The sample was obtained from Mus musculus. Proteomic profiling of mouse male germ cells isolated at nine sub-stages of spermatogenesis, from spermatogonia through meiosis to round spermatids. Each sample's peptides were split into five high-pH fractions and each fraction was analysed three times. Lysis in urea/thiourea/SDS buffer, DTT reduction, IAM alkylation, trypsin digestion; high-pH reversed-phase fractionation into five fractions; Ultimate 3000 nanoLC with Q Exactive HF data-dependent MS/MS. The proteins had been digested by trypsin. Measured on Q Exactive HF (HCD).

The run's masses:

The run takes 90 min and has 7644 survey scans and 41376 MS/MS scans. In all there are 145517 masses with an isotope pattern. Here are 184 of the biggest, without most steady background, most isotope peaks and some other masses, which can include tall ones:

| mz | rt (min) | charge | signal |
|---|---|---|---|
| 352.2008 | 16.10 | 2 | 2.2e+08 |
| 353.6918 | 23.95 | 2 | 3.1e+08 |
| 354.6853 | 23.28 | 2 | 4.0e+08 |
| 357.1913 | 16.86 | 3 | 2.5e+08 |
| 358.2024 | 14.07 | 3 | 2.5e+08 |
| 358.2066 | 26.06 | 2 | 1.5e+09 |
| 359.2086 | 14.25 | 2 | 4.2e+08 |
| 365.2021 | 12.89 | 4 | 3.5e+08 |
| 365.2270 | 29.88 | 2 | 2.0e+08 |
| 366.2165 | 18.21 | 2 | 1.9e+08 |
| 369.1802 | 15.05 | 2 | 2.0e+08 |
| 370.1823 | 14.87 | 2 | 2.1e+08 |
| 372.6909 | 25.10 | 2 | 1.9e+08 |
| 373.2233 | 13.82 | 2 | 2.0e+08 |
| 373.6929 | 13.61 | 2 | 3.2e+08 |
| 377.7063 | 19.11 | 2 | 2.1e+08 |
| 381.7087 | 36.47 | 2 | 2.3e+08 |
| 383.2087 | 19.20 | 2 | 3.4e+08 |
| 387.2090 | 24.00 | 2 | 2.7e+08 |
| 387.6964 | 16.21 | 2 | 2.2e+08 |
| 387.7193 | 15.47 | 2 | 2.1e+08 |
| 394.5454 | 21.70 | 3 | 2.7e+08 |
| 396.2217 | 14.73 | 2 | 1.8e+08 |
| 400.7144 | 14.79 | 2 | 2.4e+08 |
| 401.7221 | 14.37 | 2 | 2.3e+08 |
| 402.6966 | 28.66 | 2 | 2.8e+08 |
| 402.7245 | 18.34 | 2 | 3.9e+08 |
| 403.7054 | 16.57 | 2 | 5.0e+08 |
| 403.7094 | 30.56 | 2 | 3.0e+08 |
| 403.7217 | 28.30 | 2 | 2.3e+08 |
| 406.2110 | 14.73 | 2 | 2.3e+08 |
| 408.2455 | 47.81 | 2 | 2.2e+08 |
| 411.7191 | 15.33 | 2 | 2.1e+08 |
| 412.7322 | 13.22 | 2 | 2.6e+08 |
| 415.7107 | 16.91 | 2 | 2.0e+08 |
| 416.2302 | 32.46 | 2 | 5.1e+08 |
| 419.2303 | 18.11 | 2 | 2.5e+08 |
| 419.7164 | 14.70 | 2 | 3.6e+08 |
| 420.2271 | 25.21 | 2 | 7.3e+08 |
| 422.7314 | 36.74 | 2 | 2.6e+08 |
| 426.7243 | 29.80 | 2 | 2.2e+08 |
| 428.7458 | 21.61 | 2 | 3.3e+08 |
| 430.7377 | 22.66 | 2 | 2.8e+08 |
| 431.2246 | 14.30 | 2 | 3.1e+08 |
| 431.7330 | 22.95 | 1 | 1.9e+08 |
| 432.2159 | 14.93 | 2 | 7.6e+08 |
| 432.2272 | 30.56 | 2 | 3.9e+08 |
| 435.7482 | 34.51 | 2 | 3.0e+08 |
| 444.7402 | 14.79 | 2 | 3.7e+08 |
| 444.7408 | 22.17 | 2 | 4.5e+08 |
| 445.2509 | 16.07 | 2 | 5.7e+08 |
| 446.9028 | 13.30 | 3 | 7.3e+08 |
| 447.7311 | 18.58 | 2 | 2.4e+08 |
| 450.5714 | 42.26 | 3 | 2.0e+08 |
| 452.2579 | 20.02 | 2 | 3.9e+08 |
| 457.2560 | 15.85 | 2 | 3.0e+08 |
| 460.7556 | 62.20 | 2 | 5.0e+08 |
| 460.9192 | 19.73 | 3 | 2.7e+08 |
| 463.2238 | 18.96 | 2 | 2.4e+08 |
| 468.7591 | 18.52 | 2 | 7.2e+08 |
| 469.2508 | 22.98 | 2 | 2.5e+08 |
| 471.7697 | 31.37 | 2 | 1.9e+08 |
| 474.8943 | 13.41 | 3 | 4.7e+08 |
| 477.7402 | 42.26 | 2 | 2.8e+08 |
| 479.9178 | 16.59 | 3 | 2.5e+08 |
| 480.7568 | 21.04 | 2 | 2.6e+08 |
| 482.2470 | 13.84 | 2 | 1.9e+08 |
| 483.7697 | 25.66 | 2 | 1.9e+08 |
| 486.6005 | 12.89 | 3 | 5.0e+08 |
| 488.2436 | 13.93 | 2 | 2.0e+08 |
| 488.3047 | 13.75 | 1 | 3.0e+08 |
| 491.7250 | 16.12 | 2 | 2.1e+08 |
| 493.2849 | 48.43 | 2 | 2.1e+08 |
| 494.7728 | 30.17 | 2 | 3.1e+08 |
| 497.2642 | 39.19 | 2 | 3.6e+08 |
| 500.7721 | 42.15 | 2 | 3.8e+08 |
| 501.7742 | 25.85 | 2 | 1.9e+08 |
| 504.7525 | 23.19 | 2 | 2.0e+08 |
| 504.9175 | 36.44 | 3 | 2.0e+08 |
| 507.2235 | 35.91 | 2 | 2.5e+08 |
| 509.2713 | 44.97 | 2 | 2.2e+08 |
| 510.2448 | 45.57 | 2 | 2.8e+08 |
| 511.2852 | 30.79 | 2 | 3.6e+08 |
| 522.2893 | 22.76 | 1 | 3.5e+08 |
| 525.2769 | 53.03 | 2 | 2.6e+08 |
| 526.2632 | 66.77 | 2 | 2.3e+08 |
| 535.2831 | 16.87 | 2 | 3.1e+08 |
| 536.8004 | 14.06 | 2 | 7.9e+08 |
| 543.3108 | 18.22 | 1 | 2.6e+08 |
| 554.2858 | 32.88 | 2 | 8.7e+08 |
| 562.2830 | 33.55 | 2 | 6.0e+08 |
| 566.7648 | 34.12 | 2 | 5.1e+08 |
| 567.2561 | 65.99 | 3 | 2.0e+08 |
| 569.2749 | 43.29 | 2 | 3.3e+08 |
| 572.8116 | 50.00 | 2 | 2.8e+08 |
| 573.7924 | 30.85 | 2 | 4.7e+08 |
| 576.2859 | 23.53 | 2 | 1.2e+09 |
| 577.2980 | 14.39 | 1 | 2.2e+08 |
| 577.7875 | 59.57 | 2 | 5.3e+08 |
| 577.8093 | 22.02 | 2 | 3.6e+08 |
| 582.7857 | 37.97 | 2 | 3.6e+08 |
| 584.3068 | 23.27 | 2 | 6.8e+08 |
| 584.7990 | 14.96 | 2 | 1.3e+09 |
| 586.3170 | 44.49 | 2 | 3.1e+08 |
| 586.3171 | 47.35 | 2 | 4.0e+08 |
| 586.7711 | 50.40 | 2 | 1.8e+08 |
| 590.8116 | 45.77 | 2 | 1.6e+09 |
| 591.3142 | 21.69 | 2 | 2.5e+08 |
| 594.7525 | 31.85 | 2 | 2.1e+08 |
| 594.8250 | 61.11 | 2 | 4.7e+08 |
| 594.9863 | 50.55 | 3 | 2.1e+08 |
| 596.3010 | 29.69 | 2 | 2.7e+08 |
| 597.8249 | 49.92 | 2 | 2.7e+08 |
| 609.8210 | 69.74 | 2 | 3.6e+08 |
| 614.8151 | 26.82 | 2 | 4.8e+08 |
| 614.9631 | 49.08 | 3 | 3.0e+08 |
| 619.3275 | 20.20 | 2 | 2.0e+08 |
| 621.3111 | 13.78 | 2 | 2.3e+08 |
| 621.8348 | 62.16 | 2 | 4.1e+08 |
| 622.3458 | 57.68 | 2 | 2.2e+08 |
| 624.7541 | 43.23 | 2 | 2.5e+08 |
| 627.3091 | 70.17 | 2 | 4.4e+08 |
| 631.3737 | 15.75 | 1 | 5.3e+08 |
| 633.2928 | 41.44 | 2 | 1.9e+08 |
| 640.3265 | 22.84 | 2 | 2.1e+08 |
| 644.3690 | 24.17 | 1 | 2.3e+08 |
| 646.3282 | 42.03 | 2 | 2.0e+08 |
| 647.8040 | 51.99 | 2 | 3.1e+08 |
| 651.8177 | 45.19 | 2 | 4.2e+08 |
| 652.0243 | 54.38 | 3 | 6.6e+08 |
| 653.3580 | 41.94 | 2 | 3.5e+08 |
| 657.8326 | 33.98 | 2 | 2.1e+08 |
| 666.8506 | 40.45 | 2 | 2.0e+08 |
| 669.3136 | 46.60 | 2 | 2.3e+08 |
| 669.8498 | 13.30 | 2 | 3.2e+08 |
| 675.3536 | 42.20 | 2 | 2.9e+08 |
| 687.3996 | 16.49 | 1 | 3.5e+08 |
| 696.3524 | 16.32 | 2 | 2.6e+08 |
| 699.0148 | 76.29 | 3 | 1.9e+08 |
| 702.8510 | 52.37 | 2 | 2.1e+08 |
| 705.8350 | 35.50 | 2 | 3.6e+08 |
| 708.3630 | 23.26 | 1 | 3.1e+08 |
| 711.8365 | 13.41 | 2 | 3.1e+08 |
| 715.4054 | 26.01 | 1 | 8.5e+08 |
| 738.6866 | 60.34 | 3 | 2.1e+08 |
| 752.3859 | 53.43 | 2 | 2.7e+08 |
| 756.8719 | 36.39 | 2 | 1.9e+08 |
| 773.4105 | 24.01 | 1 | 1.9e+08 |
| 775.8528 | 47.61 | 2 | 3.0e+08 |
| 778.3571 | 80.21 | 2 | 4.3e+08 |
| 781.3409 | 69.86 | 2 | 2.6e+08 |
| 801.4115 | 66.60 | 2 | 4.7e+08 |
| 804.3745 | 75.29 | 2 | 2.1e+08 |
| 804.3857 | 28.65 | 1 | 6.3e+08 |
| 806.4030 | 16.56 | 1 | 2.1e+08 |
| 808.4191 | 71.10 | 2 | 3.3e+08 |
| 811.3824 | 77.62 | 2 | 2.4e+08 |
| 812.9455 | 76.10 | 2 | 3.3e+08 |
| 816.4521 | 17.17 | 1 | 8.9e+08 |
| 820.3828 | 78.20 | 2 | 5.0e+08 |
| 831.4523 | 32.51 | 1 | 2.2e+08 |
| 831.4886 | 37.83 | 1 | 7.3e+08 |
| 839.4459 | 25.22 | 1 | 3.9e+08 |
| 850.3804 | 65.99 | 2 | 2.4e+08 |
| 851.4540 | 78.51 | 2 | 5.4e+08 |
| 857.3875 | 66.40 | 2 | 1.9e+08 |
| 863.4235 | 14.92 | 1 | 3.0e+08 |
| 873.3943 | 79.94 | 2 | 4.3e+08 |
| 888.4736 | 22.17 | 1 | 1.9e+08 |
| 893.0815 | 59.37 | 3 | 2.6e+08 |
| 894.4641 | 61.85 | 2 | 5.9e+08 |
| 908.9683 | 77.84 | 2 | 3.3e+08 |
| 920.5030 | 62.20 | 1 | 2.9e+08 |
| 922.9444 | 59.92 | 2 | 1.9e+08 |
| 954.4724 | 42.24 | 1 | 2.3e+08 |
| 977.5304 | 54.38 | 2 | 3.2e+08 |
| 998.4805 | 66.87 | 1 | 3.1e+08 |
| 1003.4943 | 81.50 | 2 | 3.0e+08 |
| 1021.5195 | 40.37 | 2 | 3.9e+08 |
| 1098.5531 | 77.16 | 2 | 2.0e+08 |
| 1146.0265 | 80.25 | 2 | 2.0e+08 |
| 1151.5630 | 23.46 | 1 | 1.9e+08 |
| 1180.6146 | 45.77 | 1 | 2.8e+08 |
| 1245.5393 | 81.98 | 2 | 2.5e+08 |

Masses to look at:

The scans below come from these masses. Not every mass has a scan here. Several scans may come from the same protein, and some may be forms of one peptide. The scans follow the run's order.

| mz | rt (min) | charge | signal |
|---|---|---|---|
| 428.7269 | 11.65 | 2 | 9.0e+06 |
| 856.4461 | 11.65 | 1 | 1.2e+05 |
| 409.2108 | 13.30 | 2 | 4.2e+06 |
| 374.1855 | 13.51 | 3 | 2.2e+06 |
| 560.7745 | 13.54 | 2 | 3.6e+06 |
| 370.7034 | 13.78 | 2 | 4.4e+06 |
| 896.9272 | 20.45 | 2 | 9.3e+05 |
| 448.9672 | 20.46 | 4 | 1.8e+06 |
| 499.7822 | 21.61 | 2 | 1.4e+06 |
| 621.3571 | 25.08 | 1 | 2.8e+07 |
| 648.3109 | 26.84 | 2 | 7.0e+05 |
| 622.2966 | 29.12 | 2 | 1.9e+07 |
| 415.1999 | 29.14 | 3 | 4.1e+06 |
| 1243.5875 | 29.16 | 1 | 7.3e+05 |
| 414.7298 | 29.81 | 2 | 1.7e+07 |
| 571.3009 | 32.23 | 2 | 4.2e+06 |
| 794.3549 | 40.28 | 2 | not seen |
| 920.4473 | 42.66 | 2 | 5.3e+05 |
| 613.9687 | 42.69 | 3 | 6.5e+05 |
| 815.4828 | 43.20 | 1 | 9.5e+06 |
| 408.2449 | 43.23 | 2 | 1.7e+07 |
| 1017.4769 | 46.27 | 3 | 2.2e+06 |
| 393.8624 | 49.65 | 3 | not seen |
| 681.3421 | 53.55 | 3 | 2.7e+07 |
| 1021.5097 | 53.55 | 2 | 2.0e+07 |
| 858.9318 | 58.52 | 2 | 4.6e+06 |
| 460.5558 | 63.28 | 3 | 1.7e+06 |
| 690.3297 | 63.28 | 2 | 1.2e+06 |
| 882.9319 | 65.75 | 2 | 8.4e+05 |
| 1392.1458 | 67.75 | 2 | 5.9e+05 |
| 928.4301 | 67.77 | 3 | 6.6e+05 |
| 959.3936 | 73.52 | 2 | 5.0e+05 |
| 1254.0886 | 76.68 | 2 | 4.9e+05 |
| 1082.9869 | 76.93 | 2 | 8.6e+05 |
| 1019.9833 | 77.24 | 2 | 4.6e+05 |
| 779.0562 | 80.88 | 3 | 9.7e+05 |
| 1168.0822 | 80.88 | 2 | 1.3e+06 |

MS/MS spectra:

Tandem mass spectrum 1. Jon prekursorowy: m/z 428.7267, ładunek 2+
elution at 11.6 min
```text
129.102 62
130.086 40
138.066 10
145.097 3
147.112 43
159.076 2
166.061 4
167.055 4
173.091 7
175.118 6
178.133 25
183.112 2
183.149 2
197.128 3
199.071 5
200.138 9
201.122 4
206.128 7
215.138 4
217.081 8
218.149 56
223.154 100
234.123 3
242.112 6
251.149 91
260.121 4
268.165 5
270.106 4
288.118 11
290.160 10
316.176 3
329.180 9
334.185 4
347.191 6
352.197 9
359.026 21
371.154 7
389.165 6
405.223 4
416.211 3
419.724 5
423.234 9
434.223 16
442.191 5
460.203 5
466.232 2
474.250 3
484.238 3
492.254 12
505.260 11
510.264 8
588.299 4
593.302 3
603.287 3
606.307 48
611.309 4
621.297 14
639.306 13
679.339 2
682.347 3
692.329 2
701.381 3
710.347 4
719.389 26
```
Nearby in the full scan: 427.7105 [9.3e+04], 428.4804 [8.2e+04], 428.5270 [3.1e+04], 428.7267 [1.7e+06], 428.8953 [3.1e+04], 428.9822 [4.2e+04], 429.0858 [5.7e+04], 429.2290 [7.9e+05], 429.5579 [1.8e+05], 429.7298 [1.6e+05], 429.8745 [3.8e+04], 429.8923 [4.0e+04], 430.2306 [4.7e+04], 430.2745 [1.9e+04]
Top candidate: HLTASEAK, very strong, 99%
From: Flap endonuclease 1 (Fen1, Q8C5X6)
What each peak is: 147.112 is y1 | 218.149 is y2 | 347.191 is y3 | 434.223 is y4 | 505.260 is y5 | 606.307 is y6 | 719.389 is y7 | 251.149 is b2 | 352.197 is b3 | 423.234 is b4 | 510.264 is b5 | 639.306 is b6 | 710.347 is b7 | 129.102 is y1-H2O | 130.086 is y1-NH3 | 200.138 is y2-H2O | 201.122 is y2-NH3 | 329.180 is y3-H2O | 416.211 is y4-H2O | 588.299 is y6-H2O | 701.381 is y7-H2O | 334.185 is b3-H2O | 405.223 is b4-H2O | 492.254 is b5-H2O | 621.297 is b6-H2O | 692.329 is b7-H2O | 223.154 is a2 | 611.309 is a6 | 682.347 is a7 | 419.724 is prec-H2O++ | 145.097 is internal TA-CO | 159.076 is internal AS | 173.091 is internal TA | 197.128 is internal LT-H2O | 199.071 is internal SE-H2O | 215.138 is internal LT | 217.081 is internal SE | 242.112 is internal TAS-H2O | 260.121 is internal TAS | 270.106 is internal ASE-H2O | 288.118 is internal ASE | 389.165 is internal TASE

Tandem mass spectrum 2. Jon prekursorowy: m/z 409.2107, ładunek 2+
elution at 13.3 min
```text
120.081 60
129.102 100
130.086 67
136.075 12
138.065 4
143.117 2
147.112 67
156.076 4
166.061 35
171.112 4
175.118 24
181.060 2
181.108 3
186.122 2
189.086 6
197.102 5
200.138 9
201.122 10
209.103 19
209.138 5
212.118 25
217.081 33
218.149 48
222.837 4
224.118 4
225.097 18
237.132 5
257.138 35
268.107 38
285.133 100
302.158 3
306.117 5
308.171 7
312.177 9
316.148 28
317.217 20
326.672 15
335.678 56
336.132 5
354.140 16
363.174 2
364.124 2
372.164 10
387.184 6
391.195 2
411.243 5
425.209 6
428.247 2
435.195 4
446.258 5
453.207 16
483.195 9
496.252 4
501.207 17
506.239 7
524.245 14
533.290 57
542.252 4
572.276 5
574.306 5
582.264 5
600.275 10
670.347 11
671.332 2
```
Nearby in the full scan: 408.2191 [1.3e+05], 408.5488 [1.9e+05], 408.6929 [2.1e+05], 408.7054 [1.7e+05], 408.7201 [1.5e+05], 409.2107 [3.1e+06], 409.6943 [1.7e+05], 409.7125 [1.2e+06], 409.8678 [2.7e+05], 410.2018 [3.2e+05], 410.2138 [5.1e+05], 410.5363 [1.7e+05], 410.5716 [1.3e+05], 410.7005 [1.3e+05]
Top candidate: FHSEVAK, very strong, 99%
From: ADP-ribosylation factor-binding protein GGA2 (Gga2, Q6P5E6)
What each peak is: 147.112 is y1 | 218.149 is y2 | 317.217 is y3 | 446.258 is y4 | 533.290 is y5 | 670.347 is y6 | 335.678 is y6++ | 285.133 is b2 | 372.164 is b3 | 501.207 is b4 | 600.275 is b5 | 129.102 is y1-H2O | 130.086 is y1-NH3 | 200.138 is y2-H2O | 201.122 is y2-NH3 | 428.247 is y4-H2O | 326.672 is y6-H2O++ | 483.195 is b4-H2O | 582.264 is b5-H2O | 257.138 is a2 | 572.276 is a5 | 143.117 is internal VA-CO | 171.112 is internal VA | 189.086 is internal SE-CO | 197.102 is internal HS-CO | 217.081 is internal SE | 225.097 is internal HS | 316.148 is internal SEV | 336.132 is internal HSE-H2O | 354.140 is internal HSE | 387.184 is internal SEVA | 453.207 is internal HSEV | 120.081 is immonium F

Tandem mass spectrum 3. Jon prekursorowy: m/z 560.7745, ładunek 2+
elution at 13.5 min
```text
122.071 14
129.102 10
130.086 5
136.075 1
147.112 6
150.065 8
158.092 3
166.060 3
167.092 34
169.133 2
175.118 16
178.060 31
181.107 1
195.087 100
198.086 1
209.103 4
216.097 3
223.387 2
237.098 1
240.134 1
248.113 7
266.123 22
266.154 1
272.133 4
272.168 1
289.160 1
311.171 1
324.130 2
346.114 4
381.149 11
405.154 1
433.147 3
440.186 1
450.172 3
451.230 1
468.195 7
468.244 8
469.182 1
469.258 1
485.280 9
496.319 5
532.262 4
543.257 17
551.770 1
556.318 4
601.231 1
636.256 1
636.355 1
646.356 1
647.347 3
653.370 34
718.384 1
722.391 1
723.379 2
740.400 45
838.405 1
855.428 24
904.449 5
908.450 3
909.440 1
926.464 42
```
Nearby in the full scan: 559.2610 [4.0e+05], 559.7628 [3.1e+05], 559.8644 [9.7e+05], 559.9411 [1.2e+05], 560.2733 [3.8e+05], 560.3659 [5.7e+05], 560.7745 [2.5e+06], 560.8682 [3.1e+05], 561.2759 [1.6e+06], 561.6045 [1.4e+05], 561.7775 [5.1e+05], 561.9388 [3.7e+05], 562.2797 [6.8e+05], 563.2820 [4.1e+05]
Top candidate: GHADSPAPVNR, very strong, 99%
From: DNA replication licensing factor MCM6 (Mcm6, P97311)
What each peak is: 175.118 is y1 | 289.160 is y2 | 485.280 is y4 | 556.318 is y5 | 653.370 is y6 | 740.400 is y7 | 855.428 is y8 | 926.464 is y9 | 532.262 is y10++ | 195.087 is b2 | 266.123 is b3 | 381.149 is b4 | 158.092 is y1-NH3 | 272.133 is y2-NH3 | 722.391 is y7-H2O | 723.379 is y7-NH3 | 838.405 is y8-NH3 | 908.450 is y9-H2O | 909.440 is y9-NH3 | 248.113 is b3-H2O | 450.172 is b5-H2O | 167.092 is a2 | 551.770 is prec-H2O++ | 181.107 is internal HA-CO | 209.103 is internal HA | 311.171 is internal PVN | 324.130 is internal HAD

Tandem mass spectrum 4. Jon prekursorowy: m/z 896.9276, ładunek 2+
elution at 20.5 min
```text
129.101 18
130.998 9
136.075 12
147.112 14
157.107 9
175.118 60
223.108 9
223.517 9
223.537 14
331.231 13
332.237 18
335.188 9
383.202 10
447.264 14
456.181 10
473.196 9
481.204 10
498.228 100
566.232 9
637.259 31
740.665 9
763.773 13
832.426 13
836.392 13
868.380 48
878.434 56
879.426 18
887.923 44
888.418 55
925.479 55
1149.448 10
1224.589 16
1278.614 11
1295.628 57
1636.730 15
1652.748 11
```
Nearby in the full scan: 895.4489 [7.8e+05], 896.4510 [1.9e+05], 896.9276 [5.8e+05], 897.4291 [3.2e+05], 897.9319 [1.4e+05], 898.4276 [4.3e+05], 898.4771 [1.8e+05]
Top candidate: RPEDAPSDLSAPHSSAR, strong, 90%
From: Serine/threonine-protein phosphatase 4 regulatory subunit 1 (Ppp4r1, Q8K2V1)
What each peak is: 175.118 is y1 | 925.479 is y9 | 1224.589 is y12 | 1295.628 is y13 | 383.202 is b3 | 498.228 is b4 | 868.380 is b8 | 157.107 is y1-H2O | 481.204 is b4-NH3 | 887.923 is prec-H2O++ | 888.418 is prec-NH3++

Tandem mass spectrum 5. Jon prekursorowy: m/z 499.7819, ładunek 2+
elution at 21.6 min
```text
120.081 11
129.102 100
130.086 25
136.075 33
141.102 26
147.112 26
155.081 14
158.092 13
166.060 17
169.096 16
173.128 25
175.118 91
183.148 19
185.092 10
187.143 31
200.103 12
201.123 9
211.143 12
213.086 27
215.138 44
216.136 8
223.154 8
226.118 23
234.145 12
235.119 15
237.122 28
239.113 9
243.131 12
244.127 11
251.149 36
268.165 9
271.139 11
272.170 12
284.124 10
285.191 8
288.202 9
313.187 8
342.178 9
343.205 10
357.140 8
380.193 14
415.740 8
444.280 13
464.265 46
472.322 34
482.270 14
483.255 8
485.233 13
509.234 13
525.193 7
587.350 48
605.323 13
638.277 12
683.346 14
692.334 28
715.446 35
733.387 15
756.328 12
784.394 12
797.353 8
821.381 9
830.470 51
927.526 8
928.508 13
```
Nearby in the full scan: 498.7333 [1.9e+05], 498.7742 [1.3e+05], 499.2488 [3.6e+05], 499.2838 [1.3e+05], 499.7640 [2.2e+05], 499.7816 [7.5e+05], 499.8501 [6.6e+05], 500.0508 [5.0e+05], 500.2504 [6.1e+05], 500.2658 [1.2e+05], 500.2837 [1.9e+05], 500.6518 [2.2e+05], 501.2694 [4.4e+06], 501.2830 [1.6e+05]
Top candidate: APDKDAILR, very strong, 99%
From: Ubiquitin-associated domain-containing protein 1 (Ubac1, Q8VDI7)
What each peak is: 175.118 is y1 | 288.202 is y2 | 472.322 is y4 | 587.350 is y5 | 715.446 is y6 | 830.470 is y7 | 415.740 is y7++ | 927.526 is y8 | 464.265 is y8++ | 169.096 is b2 | 284.124 is b3 | 158.092 is y1-NH3 | 509.234 is b5-H2O | 141.102 is a2

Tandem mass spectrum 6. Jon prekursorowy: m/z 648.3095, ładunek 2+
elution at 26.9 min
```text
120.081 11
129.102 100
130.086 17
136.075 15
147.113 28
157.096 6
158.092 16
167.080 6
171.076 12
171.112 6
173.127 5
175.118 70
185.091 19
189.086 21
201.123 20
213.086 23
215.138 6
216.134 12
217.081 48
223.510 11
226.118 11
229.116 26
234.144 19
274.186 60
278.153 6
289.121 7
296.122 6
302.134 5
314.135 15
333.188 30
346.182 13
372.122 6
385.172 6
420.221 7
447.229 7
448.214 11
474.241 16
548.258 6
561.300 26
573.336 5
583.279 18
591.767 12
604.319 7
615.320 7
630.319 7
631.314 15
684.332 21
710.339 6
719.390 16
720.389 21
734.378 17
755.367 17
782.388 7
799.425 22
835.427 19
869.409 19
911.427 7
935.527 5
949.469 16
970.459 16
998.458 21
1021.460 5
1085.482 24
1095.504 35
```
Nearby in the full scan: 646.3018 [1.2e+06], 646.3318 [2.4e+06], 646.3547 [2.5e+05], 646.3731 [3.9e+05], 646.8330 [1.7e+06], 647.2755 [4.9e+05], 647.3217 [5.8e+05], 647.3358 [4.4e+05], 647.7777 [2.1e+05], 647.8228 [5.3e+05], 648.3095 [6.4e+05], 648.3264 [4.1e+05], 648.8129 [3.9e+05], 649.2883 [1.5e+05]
Top candidate: LPDTNATYASSR, very strong, 99%
From: Protein FAM135A (Fam135a, Q6NS59)
What each peak is: 175.118 is y1 | 420.221 is y4 | 583.279 is y5 | 684.332 is y6 | 755.367 is y7 | 869.409 is y8 | 970.459 is y9 | 1085.482 is y10 | 591.767 is y11++ | 158.092 is y1-NH3 | 296.122 is internal PDT-H2O | 314.135 is internal PDT | 136.075 is immonium Y

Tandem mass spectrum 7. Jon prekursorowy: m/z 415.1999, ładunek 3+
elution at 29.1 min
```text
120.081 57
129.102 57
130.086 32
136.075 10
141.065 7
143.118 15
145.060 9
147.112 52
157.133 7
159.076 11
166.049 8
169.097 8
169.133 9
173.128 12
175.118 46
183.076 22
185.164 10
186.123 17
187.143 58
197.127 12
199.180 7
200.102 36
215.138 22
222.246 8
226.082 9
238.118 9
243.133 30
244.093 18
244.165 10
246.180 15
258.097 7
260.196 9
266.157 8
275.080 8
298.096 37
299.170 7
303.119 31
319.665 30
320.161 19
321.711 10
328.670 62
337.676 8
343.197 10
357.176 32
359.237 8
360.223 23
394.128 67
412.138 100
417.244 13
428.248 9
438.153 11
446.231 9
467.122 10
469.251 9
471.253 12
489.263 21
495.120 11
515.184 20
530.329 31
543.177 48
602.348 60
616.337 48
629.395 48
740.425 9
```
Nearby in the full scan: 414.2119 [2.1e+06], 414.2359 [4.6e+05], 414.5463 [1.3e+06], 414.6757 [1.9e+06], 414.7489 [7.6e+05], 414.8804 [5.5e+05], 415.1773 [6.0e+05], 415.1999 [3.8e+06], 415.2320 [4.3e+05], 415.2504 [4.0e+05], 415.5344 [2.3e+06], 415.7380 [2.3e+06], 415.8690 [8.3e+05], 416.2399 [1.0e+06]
Top candidate: HC(cam)NMVLENVK, very strong, 99%
From: Small nuclear ribonucleoprotein Sm D2 (Snrpd2, P62317)
What each peak is: 147.112 is y1 | 246.180 is y2 | 360.223 is y3 | 489.263 is y4 | 602.348 is y5 | 298.096 is b2 | 412.138 is b3 | 543.177 is b4 | 129.102 is y1-H2O | 130.086 is y1-NH3 | 343.197 is y3-NH3 | 471.253 is y4-H2O | 394.128 is b3-H2O | 515.184 is a4 | 357.176 is internal LEN

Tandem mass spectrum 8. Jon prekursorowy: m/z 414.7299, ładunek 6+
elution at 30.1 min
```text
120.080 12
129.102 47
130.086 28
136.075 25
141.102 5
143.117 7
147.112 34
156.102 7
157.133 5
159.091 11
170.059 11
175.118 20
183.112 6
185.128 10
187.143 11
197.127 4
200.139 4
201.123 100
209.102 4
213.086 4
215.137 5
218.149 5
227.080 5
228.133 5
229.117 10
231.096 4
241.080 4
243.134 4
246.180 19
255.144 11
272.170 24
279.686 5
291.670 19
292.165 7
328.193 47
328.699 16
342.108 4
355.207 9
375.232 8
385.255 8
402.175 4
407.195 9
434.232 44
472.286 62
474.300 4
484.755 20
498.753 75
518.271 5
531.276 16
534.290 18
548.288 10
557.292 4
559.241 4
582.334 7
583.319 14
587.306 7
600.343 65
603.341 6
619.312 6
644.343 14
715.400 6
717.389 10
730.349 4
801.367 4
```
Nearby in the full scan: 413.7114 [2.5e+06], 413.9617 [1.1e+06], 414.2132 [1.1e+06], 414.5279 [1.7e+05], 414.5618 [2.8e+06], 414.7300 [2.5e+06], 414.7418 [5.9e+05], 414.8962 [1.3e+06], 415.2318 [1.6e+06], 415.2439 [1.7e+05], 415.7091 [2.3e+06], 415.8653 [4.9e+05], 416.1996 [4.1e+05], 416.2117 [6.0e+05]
Top candidate: no reliable match

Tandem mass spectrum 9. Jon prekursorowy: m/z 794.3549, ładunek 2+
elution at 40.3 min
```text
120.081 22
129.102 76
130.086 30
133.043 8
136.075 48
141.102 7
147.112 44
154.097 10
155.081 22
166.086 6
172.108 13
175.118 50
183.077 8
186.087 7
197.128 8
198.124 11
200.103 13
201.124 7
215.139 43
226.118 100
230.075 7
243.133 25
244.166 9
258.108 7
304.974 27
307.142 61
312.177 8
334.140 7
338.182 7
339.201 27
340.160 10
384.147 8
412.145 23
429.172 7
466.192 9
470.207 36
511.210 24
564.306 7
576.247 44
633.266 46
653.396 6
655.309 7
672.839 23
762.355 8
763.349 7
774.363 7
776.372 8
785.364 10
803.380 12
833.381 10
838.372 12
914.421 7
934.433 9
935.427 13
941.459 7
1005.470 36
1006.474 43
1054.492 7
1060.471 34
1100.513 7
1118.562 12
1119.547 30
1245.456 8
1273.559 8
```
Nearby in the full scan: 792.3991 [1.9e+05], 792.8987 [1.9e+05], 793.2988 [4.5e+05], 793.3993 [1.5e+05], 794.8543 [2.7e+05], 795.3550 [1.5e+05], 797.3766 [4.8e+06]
Top candidate: QADNVEQAVYYC(cam)K, very strong, 99%
From: Activity-dependent neuroprotector homeobox protein (Adnp, Q9Z103)
What each peak is: 147.112 is y1 | 307.142 is y2 | 470.207 is y3 | 633.266 is y4 | 803.380 is y6 | 1060.471 is y8 | 200.103 is b2 | 429.172 is b4 | 129.102 is y1-H2O | 130.086 is y1-NH3 | 183.077 is b2-NH3 | 412.145 is b4-NH3 | 511.210 is b5-NH3 | 838.372 is b8-H2O | 172.108 is a2 | 133.043 is immonium C(cam) | 136.075 is immonium Y

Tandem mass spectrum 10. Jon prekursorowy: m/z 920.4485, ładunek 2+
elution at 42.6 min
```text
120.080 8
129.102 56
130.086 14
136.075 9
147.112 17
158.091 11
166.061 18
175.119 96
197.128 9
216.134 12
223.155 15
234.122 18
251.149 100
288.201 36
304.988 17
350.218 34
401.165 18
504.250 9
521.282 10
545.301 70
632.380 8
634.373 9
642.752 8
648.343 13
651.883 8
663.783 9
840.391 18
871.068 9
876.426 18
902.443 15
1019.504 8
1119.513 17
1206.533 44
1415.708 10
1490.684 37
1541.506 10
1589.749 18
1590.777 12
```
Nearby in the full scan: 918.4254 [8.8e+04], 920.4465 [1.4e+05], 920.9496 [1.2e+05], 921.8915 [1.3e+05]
Top candidate: LHVGNISPTC(cam)TN(deam)QELR, very strong, 98%
From: RNA-binding protein 4B (Rbm4b, Q8VE92) (or a close relative)
What each peak is: 175.119 is y1 | 288.201 is y2 | 545.301 is y4 | 1119.513 is y9 | 1206.533 is y10 | 1490.684 is y13 | 1589.749 is y14 | 251.149 is b2 | 350.218 is b3 | 521.282 is b5 | 634.373 is b6 | 158.091 is y1-NH3 | 504.250 is b5-NH3 | 223.155 is a2

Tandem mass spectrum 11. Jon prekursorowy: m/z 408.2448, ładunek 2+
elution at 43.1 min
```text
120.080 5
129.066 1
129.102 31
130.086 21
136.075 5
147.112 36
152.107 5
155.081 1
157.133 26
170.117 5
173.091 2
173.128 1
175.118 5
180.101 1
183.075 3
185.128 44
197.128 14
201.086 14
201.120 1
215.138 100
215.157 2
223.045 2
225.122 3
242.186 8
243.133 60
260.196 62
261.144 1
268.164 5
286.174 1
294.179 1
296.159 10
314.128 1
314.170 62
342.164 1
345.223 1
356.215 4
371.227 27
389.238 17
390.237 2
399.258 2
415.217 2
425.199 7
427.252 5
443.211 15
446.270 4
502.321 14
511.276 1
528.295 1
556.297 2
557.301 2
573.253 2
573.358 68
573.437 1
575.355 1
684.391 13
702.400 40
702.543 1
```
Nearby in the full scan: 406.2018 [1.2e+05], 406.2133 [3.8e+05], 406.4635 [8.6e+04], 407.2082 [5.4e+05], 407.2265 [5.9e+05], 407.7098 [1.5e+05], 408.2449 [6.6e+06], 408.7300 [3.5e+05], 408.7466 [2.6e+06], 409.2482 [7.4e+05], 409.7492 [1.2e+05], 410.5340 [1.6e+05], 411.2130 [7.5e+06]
Top candidate: LEALELK, very strong, 99%
From: Probable helicase with zinc finger domain (Helz, Q6DFV5) (or a close relative)
What each peak is: 147.112 is y1 | 260.196 is y2 | 389.238 is y3 | 502.321 is y4 | 573.358 is y5 | 702.400 is y6 | 243.133 is b2 | 314.170 is b3 | 427.252 is b4 | 556.297 is b5 | 129.102 is y1-H2O | 130.086 is y1-NH3 | 242.186 is y2-H2O | 371.227 is y3-H2O | 684.391 is y6-H2O | 225.122 is b2-H2O | 296.159 is b3-H2O | 215.138 is a2 | 286.174 is a3 | 399.258 is a4 | 157.133 is internal AL-CO | 173.091 is internal EA-CO | 183.075 is internal EA-H2O | 185.128 is internal AL | 201.086 is internal EA | 356.215 is internal LEL | 443.211 is internal EALE

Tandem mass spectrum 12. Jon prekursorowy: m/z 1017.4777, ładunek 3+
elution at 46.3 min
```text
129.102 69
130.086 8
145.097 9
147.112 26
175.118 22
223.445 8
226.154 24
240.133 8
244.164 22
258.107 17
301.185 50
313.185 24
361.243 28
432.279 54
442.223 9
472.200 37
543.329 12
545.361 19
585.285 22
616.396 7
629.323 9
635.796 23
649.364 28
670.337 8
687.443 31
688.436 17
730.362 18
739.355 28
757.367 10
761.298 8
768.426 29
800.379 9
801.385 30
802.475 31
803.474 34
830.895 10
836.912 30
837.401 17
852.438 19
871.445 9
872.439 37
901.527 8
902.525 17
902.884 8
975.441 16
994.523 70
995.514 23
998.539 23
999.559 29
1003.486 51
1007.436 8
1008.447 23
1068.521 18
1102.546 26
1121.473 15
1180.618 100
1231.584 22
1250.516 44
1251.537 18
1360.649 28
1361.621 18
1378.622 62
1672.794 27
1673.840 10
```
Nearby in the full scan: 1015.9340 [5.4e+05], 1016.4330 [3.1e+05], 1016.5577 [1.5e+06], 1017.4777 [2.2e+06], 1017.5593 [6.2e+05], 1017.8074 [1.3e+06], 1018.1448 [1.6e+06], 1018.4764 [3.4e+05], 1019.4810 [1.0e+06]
Top candidate: TADSDRDVFNEKPSKEEVMAATQAEGPK, very strong, 99%
From: Peptidylprolyl isomerase domain and WD repeat-containing protein 1 (Ppwd1, Q8CEC6)
What each peak is: 147.112 is y1 | 244.164 is y2 | 301.185 is y3 | 629.323 is y6 | 730.362 is y7 | 872.439 is y9 | 1003.486 is y10 | 1102.546 is y11 | 1231.584 is y12 | 1360.649 is y13 | 1672.794 is y16 | 836.912 is y16++ | 761.298 is b7 | 1007.436 is b9 | 1121.473 is b10 | 1250.516 is b11 | 1378.622 is b12 | 129.102 is y1-H2O | 130.086 is y1-NH3 | 226.154 is y2-H2O | 837.401 is b15-NH3++ | 145.097 is a2 | 258.107 is internal AEG | 313.185 is internal KPS | 442.223 is internal EKPS | 670.337 is internal PSKEEV

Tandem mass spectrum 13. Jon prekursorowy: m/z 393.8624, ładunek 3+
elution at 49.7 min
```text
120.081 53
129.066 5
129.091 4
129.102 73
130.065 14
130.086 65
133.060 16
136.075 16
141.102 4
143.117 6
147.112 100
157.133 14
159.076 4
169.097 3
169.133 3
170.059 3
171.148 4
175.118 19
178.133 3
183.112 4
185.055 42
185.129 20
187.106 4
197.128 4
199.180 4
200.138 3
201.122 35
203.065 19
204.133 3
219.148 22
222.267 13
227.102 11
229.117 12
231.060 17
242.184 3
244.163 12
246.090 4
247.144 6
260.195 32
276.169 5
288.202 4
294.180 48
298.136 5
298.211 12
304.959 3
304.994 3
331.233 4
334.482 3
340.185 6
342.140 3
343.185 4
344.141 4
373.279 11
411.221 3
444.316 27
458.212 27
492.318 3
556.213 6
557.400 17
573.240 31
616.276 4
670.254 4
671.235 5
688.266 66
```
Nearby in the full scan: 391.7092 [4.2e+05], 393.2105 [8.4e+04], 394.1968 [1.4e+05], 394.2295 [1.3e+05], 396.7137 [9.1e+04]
Top candidate: RWDDDVVFK, very strong, 99%
From: Spliceosome-associated protein CWC15 homolog (Cwc15, Q9JHS9)
What each peak is: 147.112 is y1 | 294.180 is y2 | 197.128 is y3++ | 492.318 is y4 | 343.185 is b2 | 458.212 is b3 | 573.240 is b4 | 688.266 is b5 | 129.102 is y1-H2O | 130.086 is y1-NH3 | 276.169 is y2-H2O | 556.213 is b4-NH3 | 670.254 is b5-H2O | 671.235 is b5-NH3 | 219.148 is internal VF-CO | 247.144 is internal VF | 120.081 is immonium F
Another precursor seems to contribute: DDLALLK/2 at m/z 394.23, with 231.060 is b2 | 260.195 is y2 | 344.141 is b3 | 373.279 is y3 | 444.316 is y4 | 557.400 is y5

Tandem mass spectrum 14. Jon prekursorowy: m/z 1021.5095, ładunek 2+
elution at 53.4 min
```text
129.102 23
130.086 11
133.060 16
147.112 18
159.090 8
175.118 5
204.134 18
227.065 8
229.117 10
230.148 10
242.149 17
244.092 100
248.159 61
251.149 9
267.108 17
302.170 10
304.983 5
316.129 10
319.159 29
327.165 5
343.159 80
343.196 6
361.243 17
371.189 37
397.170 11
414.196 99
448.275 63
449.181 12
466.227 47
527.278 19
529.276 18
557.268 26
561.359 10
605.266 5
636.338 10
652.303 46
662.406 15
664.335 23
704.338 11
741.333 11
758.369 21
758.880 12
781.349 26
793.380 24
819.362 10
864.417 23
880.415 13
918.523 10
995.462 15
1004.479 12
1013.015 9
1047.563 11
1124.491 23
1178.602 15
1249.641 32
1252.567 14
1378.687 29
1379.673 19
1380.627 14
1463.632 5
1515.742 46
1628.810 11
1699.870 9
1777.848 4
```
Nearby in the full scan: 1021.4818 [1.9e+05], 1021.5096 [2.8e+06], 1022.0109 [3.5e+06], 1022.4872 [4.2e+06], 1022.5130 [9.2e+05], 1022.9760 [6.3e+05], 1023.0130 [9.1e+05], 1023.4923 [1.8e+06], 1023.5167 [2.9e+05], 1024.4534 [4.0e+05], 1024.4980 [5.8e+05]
Top candidate: DQVAIHEAMEQQTISITK, very strong, 99%
From: DNA replication licensing factor MCM6 (Mcm6, P97311)
What each peak is: 147.112 is y1 | 248.159 is y2 | 361.243 is y3 | 448.275 is y4 | 561.359 is y5 | 662.406 is y6 | 918.523 is y8 | 1047.563 is y9 | 1178.602 is y10 | 1249.641 is y11 | 1378.687 is y12 | 1515.742 is y13 | 758.369 is y13++ | 1628.810 is y14 | 1699.870 is y15 | 244.092 is b2 | 343.159 is b3 | 414.196 is b4 | 527.278 is b5 | 664.335 is b6 | 793.380 is b7 | 864.417 is b8 | 995.462 is b9 | 1124.491 is b10 | 1252.567 is b11 | 1380.627 is b12 | 741.333 is b13++ | 129.102 is y1-H2O | 130.086 is y1-NH3 | 230.148 is y2-H2O | 227.065 is b2-NH3 | 397.170 is b4-NH3 | 1777.848 is b16-NH3 | 251.149 is internal IH | 267.108 is internal HE | 302.170 is internal TIS | 343.196 is internal QTI

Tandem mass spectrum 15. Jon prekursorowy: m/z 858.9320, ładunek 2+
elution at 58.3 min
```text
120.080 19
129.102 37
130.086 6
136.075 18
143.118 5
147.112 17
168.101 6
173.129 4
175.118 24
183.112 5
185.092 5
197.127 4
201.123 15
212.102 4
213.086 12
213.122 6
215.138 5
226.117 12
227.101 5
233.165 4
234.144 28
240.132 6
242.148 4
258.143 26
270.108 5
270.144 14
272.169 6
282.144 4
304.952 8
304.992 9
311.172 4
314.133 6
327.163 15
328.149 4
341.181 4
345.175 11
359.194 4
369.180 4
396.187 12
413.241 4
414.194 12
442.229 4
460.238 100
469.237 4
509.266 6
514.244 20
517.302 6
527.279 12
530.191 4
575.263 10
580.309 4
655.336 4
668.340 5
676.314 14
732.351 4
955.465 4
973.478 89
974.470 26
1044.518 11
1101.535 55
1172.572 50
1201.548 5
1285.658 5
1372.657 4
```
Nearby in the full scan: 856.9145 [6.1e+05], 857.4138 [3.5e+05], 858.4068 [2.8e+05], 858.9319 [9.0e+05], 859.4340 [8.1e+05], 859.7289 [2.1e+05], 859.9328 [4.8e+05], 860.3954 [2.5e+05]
Top candidate: SGLSSLAGAPSLTDPESK, very strong, 98%
From: Centrosomal protein 43 (Cep43, Q66JX5)
What each peak is: 147.112 is y1 | 234.144 is y2 | 460.238 is y4 | 575.263 is y5 | 676.314 is y6 | 973.478 is y9 | 1044.518 is y10 | 1101.535 is y11 | 1172.572 is y12 | 1285.658 is y13 | 258.143 is b3 | 345.175 is b4 | 129.102 is y1-H2O | 130.086 is y1-NH3 | 442.229 is y4-H2O | 955.465 is y9-H2O | 514.244 is y10-NH3++ | 240.132 is b3-H2O | 327.163 is b4-H2O | 414.194 is b5-H2O | 527.279 is b6-H2O | 655.336 is b8-H2O | 173.129 is internal LS-CO | 183.112 is internal LS-H2O | 185.092 is internal PS | 197.127 is internal LT-H2O | 201.123 is internal LS | 213.086 is internal DP | 215.138 is internal LT | 226.117 is internal GAP | 227.101 is internal PE | 242.148 is internal LAG | 314.133 is internal TDP

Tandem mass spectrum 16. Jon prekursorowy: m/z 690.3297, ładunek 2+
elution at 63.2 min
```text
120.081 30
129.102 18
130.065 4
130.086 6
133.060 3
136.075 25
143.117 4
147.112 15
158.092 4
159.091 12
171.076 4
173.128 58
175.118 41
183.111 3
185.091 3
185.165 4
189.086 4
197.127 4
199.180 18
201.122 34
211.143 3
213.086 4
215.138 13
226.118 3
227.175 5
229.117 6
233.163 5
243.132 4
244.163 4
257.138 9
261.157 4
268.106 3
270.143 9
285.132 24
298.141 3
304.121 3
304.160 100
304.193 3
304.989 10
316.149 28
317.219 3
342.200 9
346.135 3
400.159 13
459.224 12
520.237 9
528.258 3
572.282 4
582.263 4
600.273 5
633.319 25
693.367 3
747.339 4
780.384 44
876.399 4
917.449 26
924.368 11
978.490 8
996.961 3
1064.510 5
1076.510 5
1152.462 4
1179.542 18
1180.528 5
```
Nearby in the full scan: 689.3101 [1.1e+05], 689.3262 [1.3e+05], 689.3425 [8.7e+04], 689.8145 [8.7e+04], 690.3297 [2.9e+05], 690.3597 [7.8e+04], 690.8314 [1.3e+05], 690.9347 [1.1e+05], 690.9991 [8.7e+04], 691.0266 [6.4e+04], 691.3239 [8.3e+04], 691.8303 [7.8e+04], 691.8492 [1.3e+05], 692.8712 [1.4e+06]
Top candidate: TVDFHFLTDER, very strong, 99%
From: Targeting protein for Xklp2 (Tpx2, A2APB8)
What each peak is: 175.118 is y1 | 304.160 is y2 | 520.237 is y4 | 633.319 is y5 | 780.384 is y6 | 917.449 is y7 | 459.224 is y7++ | 1064.510 is y8 | 1179.542 is y9 | 201.122 is b2 | 316.149 is b3 | 600.273 is b5 | 747.339 is b6 | 1076.510 is b9 | 158.092 is y1-NH3 | 183.111 is b2-H2O | 298.141 is b3-H2O | 582.263 is b5-H2O | 173.128 is a2 | 572.282 is a5 | 197.127 is internal LT-H2O | 215.138 is internal LT | 233.163 is internal FL-CO | 257.138 is internal FH-CO | 261.157 is internal FL | 285.132 is internal FH | 400.159 is internal DFH | 120.081 is immonium F

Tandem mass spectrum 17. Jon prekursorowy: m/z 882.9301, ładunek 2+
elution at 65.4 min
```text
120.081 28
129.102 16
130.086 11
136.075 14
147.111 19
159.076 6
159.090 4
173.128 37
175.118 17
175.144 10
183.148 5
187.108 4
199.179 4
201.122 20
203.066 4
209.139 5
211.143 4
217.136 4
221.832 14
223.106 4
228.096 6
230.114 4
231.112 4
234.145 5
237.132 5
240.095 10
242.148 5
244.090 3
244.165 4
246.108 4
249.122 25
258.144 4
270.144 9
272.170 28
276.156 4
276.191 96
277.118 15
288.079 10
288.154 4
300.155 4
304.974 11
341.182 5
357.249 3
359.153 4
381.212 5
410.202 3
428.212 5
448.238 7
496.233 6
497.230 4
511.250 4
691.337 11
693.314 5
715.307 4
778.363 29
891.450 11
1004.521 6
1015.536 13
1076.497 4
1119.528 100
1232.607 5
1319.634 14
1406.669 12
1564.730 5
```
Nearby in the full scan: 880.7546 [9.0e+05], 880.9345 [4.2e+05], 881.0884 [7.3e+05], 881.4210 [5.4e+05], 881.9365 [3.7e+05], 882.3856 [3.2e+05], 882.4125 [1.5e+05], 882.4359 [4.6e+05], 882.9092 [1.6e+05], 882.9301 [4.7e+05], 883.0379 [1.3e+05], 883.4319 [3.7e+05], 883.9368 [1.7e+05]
Top candidate: TVSASSLPSLEEYEPR, very strong, 99%
From: Probable helicase with zinc finger domain (Helz, Q6DFV5)
What each peak is: 175.118 is y1 | 272.170 is y2 | 693.314 is y5 | 1119.528 is y9 | 1232.607 is y10 | 1319.634 is y11 | 1406.669 is y12 | 1564.730 is y14 | 201.122 is b2 | 288.154 is b3 | 270.144 is b3-H2O | 341.182 is b4-H2O | 428.212 is b5-H2O | 173.128 is a2 | 228.096 is internal SAS-H2O | 246.108 is internal SAS | 258.144 is internal VSA | 136.075 is immonium Y

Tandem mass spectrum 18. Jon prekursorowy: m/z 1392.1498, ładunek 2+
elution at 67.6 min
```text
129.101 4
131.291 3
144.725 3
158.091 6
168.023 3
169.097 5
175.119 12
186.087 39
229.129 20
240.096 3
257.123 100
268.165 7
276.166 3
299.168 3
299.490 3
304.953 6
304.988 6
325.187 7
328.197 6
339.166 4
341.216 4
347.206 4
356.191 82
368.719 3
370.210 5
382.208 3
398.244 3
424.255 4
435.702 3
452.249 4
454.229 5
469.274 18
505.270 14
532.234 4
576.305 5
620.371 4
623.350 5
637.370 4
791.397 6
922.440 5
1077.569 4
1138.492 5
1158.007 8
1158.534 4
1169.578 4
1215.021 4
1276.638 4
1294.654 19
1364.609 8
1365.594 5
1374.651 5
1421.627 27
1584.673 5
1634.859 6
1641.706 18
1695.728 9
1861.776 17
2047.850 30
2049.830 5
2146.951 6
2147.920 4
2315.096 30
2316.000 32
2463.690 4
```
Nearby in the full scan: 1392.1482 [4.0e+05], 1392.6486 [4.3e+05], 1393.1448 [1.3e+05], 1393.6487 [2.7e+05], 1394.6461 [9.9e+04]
Top candidate: NAAVLPAVGEGYGYGPESEMSQASAATR, very strong, 99%
From: RNA-binding protein 4B (Rbm4b, Q8VE92)
What each peak is: 175.119 is y1 | 276.166 is y2 | 347.206 is y3 | 505.270 is y5 | 576.305 is y6 | 791.397 is y8 | 922.440 is y9 | 1364.609 is y13 | 1421.627 is y14 | 1584.673 is y15 | 1641.706 is y16 | 1861.776 is y18 | 2047.850 is y20 | 2146.951 is y21 | 1158.007 is y23++ | 186.087 is b2 | 257.123 is b3 | 356.191 is b4 | 469.274 is b5 | 637.370 is b7 | 240.096 is b3-NH3 | 339.166 is b4-NH3 | 452.249 is b5-NH3 | 158.091 is a2 | 229.129 is a3 | 328.197 is a4 | 169.097 is internal PA | 268.165 is internal PAV | 325.187 is internal PAVG | 454.229 is internal PAVGE

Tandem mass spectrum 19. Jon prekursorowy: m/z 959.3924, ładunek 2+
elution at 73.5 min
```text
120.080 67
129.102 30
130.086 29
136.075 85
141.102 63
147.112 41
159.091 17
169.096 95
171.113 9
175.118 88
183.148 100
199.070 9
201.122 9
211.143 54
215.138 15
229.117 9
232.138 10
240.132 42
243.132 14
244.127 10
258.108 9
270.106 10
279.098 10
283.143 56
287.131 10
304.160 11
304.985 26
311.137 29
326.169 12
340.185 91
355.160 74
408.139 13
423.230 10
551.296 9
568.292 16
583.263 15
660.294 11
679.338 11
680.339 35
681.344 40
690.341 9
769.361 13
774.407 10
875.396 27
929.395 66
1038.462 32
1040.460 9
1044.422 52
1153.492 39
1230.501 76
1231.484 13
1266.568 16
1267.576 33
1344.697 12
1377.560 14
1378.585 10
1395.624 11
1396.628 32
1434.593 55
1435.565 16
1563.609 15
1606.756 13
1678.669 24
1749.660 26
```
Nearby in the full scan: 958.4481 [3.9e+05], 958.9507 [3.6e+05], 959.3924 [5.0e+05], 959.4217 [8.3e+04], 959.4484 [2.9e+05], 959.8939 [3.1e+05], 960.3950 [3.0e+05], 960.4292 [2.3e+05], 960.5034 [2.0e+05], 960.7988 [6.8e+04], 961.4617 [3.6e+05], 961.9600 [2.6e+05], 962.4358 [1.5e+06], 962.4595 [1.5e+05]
Top candidate: PAADEGFWDC(cam)SVC(cam)TFR, very strong, 99%
From: RING1 and YY1-binding protein (Rybp, Q8CCI5)
What each peak is: 175.118 is y1 | 423.230 is y3 | 583.263 is y4 | 769.361 is y6 | 929.395 is y7 | 1044.422 is y8 | 1230.501 is y9 | 1377.560 is y10 | 1434.593 is y11 | 1563.609 is y12 | 1678.669 is y13 | 169.096 is b2 | 240.132 is b3 | 355.160 is b4 | 141.102 is a2 | 258.108 is internal AAD | 120.080 is immonium F | 159.091 is immonium W

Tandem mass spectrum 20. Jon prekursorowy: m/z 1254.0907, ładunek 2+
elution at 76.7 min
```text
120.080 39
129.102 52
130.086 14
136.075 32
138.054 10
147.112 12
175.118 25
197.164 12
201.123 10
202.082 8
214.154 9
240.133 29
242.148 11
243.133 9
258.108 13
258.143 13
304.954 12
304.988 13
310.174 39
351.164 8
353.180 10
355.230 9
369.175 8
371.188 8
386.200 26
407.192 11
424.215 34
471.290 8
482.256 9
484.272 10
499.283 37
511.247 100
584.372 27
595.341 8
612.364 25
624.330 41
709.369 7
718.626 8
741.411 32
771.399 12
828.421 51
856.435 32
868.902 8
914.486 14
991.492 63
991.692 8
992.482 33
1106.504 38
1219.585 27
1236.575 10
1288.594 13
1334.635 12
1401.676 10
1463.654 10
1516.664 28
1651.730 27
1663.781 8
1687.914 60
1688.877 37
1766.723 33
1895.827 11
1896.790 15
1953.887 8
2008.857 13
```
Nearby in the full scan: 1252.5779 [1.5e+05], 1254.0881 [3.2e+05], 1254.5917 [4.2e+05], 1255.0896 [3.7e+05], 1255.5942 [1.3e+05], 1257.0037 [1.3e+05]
Top candidate: KEQLLEDSTEDLDYGFLSNYK, very strong, 99%
From: Probable helicase with zinc finger domain (Helz, Q6DFV5)
What each peak is: 147.112 is y1 | 310.174 is y2 | 424.215 is y3 | 511.247 is y4 | 624.330 is y5 | 771.399 is y6 | 828.421 is y7 | 991.492 is y8 | 1106.504 is y9 | 1219.585 is y10 | 1334.635 is y11 | 1463.654 is y12 | 1651.730 is y14 | 1895.827 is y16 | 2008.857 is y17 | 258.143 is b2 | 386.200 is b3 | 499.283 is b4 | 612.364 is b5 | 741.411 is b6 | 856.435 is b7 | 1288.594 is b11 | 1401.676 is b12 | 1516.664 is b13 | 868.902 is b15++ | 129.102 is y1-H2O | 130.086 is y1-NH3 | 407.192 is y3-NH3 | 240.133 is b2-H2O | 369.175 is b3-NH3 | 482.256 is b4-NH3 | 595.341 is b5-NH3 | 471.290 is a4 | 584.372 is a5 | 201.123 is internal LS | 202.082 is internal SN | 214.154 is internal QL-CO | 242.148 is internal QL | 243.133 is internal LE | 258.108 is internal EQ | 353.180 is internal EQL-H2O | 355.230 is internal QLL | 371.188 is internal EQL | 484.272 is internal EQLL | 120.080 is immonium F | 136.075 is immonium Y

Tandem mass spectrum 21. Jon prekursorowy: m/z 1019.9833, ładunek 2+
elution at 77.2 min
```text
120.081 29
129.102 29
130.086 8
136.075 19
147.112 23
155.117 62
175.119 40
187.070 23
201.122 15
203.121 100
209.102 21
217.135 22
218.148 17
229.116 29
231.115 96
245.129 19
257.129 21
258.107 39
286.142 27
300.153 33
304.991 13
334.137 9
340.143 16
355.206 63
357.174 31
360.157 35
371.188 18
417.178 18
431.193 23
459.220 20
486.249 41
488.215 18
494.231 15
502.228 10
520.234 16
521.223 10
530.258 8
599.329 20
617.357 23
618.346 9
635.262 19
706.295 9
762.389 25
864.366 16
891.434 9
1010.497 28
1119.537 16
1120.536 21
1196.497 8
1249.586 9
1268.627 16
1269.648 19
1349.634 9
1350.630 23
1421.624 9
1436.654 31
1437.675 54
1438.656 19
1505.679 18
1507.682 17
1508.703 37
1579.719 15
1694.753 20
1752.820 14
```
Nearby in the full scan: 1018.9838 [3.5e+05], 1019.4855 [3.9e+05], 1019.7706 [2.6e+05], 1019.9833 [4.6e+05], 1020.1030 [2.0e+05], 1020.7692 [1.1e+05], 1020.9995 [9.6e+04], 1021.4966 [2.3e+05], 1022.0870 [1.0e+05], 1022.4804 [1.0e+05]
Top candidate: VMIDAASTEDLEYLMHAK at M+2, very strong, 99%
From: Probable helicase with zinc finger domain (Helz, Q6DFV5)
What each peak is: 147.112 is y1 | 218.148 is y2 | 355.206 is y3 | 486.249 is y4 | 599.329 is y5 | 762.389 is y6 | 891.434 is y7 | 1119.537 is y9 | 1349.634 is y11 | 1436.654 is y12 | 1507.682 is y13 | 231.115 is b2 | 459.220 is b4 | 530.258 is b5 | 1438.656 is b13 | 129.102 is y1-H2O | 130.086 is y1-NH3 | 201.122 is y2-NH3 | 203.121 is a2 | 258.107 is internal DAA | 300.153 is internal IDA | 340.143 is internal MHA | 360.157 is internal MID | 371.188 is internal IDAA | 431.193 is internal MIDA | 521.223 is internal DLEY | 136.075 is immonium Y | 1120.536 is y9 isotope | 1350.630 is y11 isotope

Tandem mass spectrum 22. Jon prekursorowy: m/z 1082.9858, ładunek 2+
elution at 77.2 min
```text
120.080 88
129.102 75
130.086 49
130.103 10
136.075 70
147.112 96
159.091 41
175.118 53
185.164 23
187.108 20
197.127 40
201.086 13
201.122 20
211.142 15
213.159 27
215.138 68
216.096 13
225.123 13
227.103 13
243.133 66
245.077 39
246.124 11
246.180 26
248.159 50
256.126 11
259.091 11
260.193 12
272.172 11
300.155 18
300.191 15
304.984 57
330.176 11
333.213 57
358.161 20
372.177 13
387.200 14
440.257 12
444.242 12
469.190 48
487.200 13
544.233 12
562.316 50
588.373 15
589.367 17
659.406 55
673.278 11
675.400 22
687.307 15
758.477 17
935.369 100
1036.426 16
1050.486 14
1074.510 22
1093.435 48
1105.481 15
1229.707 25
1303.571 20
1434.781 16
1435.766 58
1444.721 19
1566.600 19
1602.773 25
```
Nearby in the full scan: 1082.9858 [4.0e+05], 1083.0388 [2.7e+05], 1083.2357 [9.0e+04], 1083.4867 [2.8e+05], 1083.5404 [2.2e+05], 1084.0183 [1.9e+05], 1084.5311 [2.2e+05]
Top candidate: no reliable match
Some peaks fit a peptide that may have been co-isolated: ELEDLEGYQNTIVAGGLITK/2 at m/z 1082.06, with 147.112 is y1 | 243.133 is b2 | 248.159 is y2 | 372.177 is b3 | 487.200 is b4 | 588.373 is y6 | 659.406 is y7 | 758.477 is y8

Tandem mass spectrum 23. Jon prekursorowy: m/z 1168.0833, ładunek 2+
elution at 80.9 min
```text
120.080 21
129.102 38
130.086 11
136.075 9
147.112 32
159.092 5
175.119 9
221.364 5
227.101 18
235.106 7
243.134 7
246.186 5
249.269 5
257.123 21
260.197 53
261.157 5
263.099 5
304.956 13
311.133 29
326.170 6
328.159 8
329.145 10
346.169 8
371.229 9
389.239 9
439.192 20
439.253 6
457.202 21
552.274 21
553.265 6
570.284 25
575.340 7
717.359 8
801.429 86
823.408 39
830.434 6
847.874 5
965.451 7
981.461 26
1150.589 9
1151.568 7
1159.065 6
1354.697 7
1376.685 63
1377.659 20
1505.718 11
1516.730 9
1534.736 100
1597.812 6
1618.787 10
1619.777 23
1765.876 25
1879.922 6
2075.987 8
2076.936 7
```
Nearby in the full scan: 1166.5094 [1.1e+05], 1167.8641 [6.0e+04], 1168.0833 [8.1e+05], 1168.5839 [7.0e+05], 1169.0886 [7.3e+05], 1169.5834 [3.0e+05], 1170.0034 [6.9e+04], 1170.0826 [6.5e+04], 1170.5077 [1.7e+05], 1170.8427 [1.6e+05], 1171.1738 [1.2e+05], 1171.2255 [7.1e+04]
Top candidate: EAQQLFLEPEVLDPESVELK with a sodium ion in place of a proton (+21.982 Da) (unlocalised), strong, 90%
From: Flap endonuclease 1 (Fen1, Q8C5X6)
What each peak is: 147.112 is y1 | 260.197 is y2 | 389.239 is y3 | 575.340 is y5 | 801.429 is y7 | 1150.589 is y10 | 1376.685 is y12 | 1505.718 is y13 | 1618.787 is y14 | 1765.876 is y15 | 329.145 is b3 | 457.202 is b4 | 570.284 is b5 | 717.359 is b6 | 830.434 is b7 | 1534.736 is b13 | 2075.987 is b18 | 129.102 is y1-H2O | 130.086 is y1-NH3 | 371.229 is y3-H2O | 311.133 is b3-H2O | 439.192 is b4-H2O | 552.274 is b5-H2O | 553.265 is b5-NH3 | 1516.730 is b13-H2O | 1159.065 is prec-H2O++ | 227.101 is internal EP | 243.134 is internal LE | 257.123 is internal QQ | 261.157 is internal LF | 326.170 is internal PEV | 328.159 is internal AQQ | 439.253 is internal PEVL | 120.080 is immonium F

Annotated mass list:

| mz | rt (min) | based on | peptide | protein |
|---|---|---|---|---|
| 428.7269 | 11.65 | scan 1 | HLTASEAK | Fen1 |
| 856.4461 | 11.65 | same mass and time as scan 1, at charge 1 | HLTASEAK | Fen1 |
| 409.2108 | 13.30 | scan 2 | FHSEVAK | Gga2 |
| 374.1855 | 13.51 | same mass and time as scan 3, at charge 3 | GHADSPAPVNR | Mcm6 |
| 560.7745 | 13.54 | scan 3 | GHADSPAPVNR | Mcm6 |
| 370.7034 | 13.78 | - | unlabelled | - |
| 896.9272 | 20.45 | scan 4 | RPEDAPSDLSAPHSSAR | Ppp4r1 |
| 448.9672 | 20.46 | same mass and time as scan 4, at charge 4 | RPEDAPSDLSAPHSSAR | Ppp4r1 |
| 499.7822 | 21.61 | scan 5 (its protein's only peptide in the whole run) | APDKDAILR | Ubac1 (rests on one peptide) |
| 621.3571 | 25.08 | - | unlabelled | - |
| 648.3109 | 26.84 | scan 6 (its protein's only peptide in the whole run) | LPDTNATYASSR | Fam135a (rests on one peptide) |
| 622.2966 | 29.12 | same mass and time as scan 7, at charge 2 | HC(cam)NMVLENVK | Snrpd2 |
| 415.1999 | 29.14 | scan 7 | HC(cam)NMVLENVK | Snrpd2 |
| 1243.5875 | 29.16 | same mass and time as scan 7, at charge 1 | HC(cam)NMVLENVK | Snrpd2 |
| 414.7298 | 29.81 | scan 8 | unlabelled | - |
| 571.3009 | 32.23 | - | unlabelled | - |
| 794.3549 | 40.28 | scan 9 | QADNVEQAVYYC(cam)K | Adnp |
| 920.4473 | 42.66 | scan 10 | LHVGNISPTC(cam)TN(deam)QELR | Rbm4b (or a close relative) |
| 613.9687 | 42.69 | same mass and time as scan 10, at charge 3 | LHVGNISPTC(cam)TN(deam)QELR | Rbm4b (or a close relative) |
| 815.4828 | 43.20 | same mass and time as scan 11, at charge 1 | LEALELK | Helz (or a close relative) |
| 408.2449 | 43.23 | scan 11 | LEALELK | Helz (or a close relative) |
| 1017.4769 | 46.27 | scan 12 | TADSDRDVFNEKPSKEEVMAATQAEGPK | Ppwd1 |
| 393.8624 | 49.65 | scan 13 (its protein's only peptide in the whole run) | RWDDDVVFK | Cwc15 (rests on one peptide) |
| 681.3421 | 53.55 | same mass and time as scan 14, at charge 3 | DQVAIHEAMEQQTISITK | Mcm6 |
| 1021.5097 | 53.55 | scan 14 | DQVAIHEAMEQQTISITK | Mcm6 |
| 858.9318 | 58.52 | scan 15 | SGLSSLAGAPSLTDPESK | Cep43 |
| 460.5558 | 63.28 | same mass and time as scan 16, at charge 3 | TVDFHFLTDER | Tpx2 |
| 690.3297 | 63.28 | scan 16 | TVDFHFLTDER | Tpx2 |
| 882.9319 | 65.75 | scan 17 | TVSASSLPSLEEYEPR | Helz |
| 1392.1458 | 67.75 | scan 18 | NAAVLPAVGEGYGYGPESEMSQASAATR | Rbm4b |
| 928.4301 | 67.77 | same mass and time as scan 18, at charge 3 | NAAVLPAVGEGYGYGPESEMSQASAATR | Rbm4b |
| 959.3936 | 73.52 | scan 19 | PAADEGFWDC(cam)SVC(cam)TFR | Rybp |
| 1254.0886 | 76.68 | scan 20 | KEQLLEDSTEDLDYGFLSNYK | Helz |
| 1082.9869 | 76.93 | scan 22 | unlabelled | - |
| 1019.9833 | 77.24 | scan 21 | VMIDAASTEDLEYLMHAK at M+2 | Helz |
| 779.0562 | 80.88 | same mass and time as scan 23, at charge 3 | EAQQLFLEPEVLDPESVELK plus a sodium ion in place of a proton (+21.982 Da), site not determined | Fen1 |
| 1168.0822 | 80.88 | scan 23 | EAQQLFLEPEVLDPESVELK with a sodium ion in place of a proton (+21.982 Da) (unlocalised) | Fen1 |

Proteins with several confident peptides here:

- Scans 1 and 23: 2 peptides of Flap endonuclease 1 (Fen1, Q8C5X6). These scans cover residues 193-200 and 278-297 of its 411 residues.
- Scans 3 and 14: 2 peptides of DNA replication licensing factor MCM6 (Mcm6, P97311). These scans cover residues 469-486 and 685-695 of its 821 residues.
- Scans 10 and 18: 2 peptides of RNA-binding protein 4B (Rbm4b, Q8VE92). These scans cover residues 80-95 and 307-334 of its 357 residues. 1 of the peptides could also come from a close relative.
- Scans 11, 17, 20 and 21: 4 peptides of Probable helicase with zinc finger domain (Helz, Q6DFV5). These scans cover residues 379-396, 1012-1032, 1089-1095 and 1758-1773 of its 1964 residues. 1 of the peptides could also come from a close relative.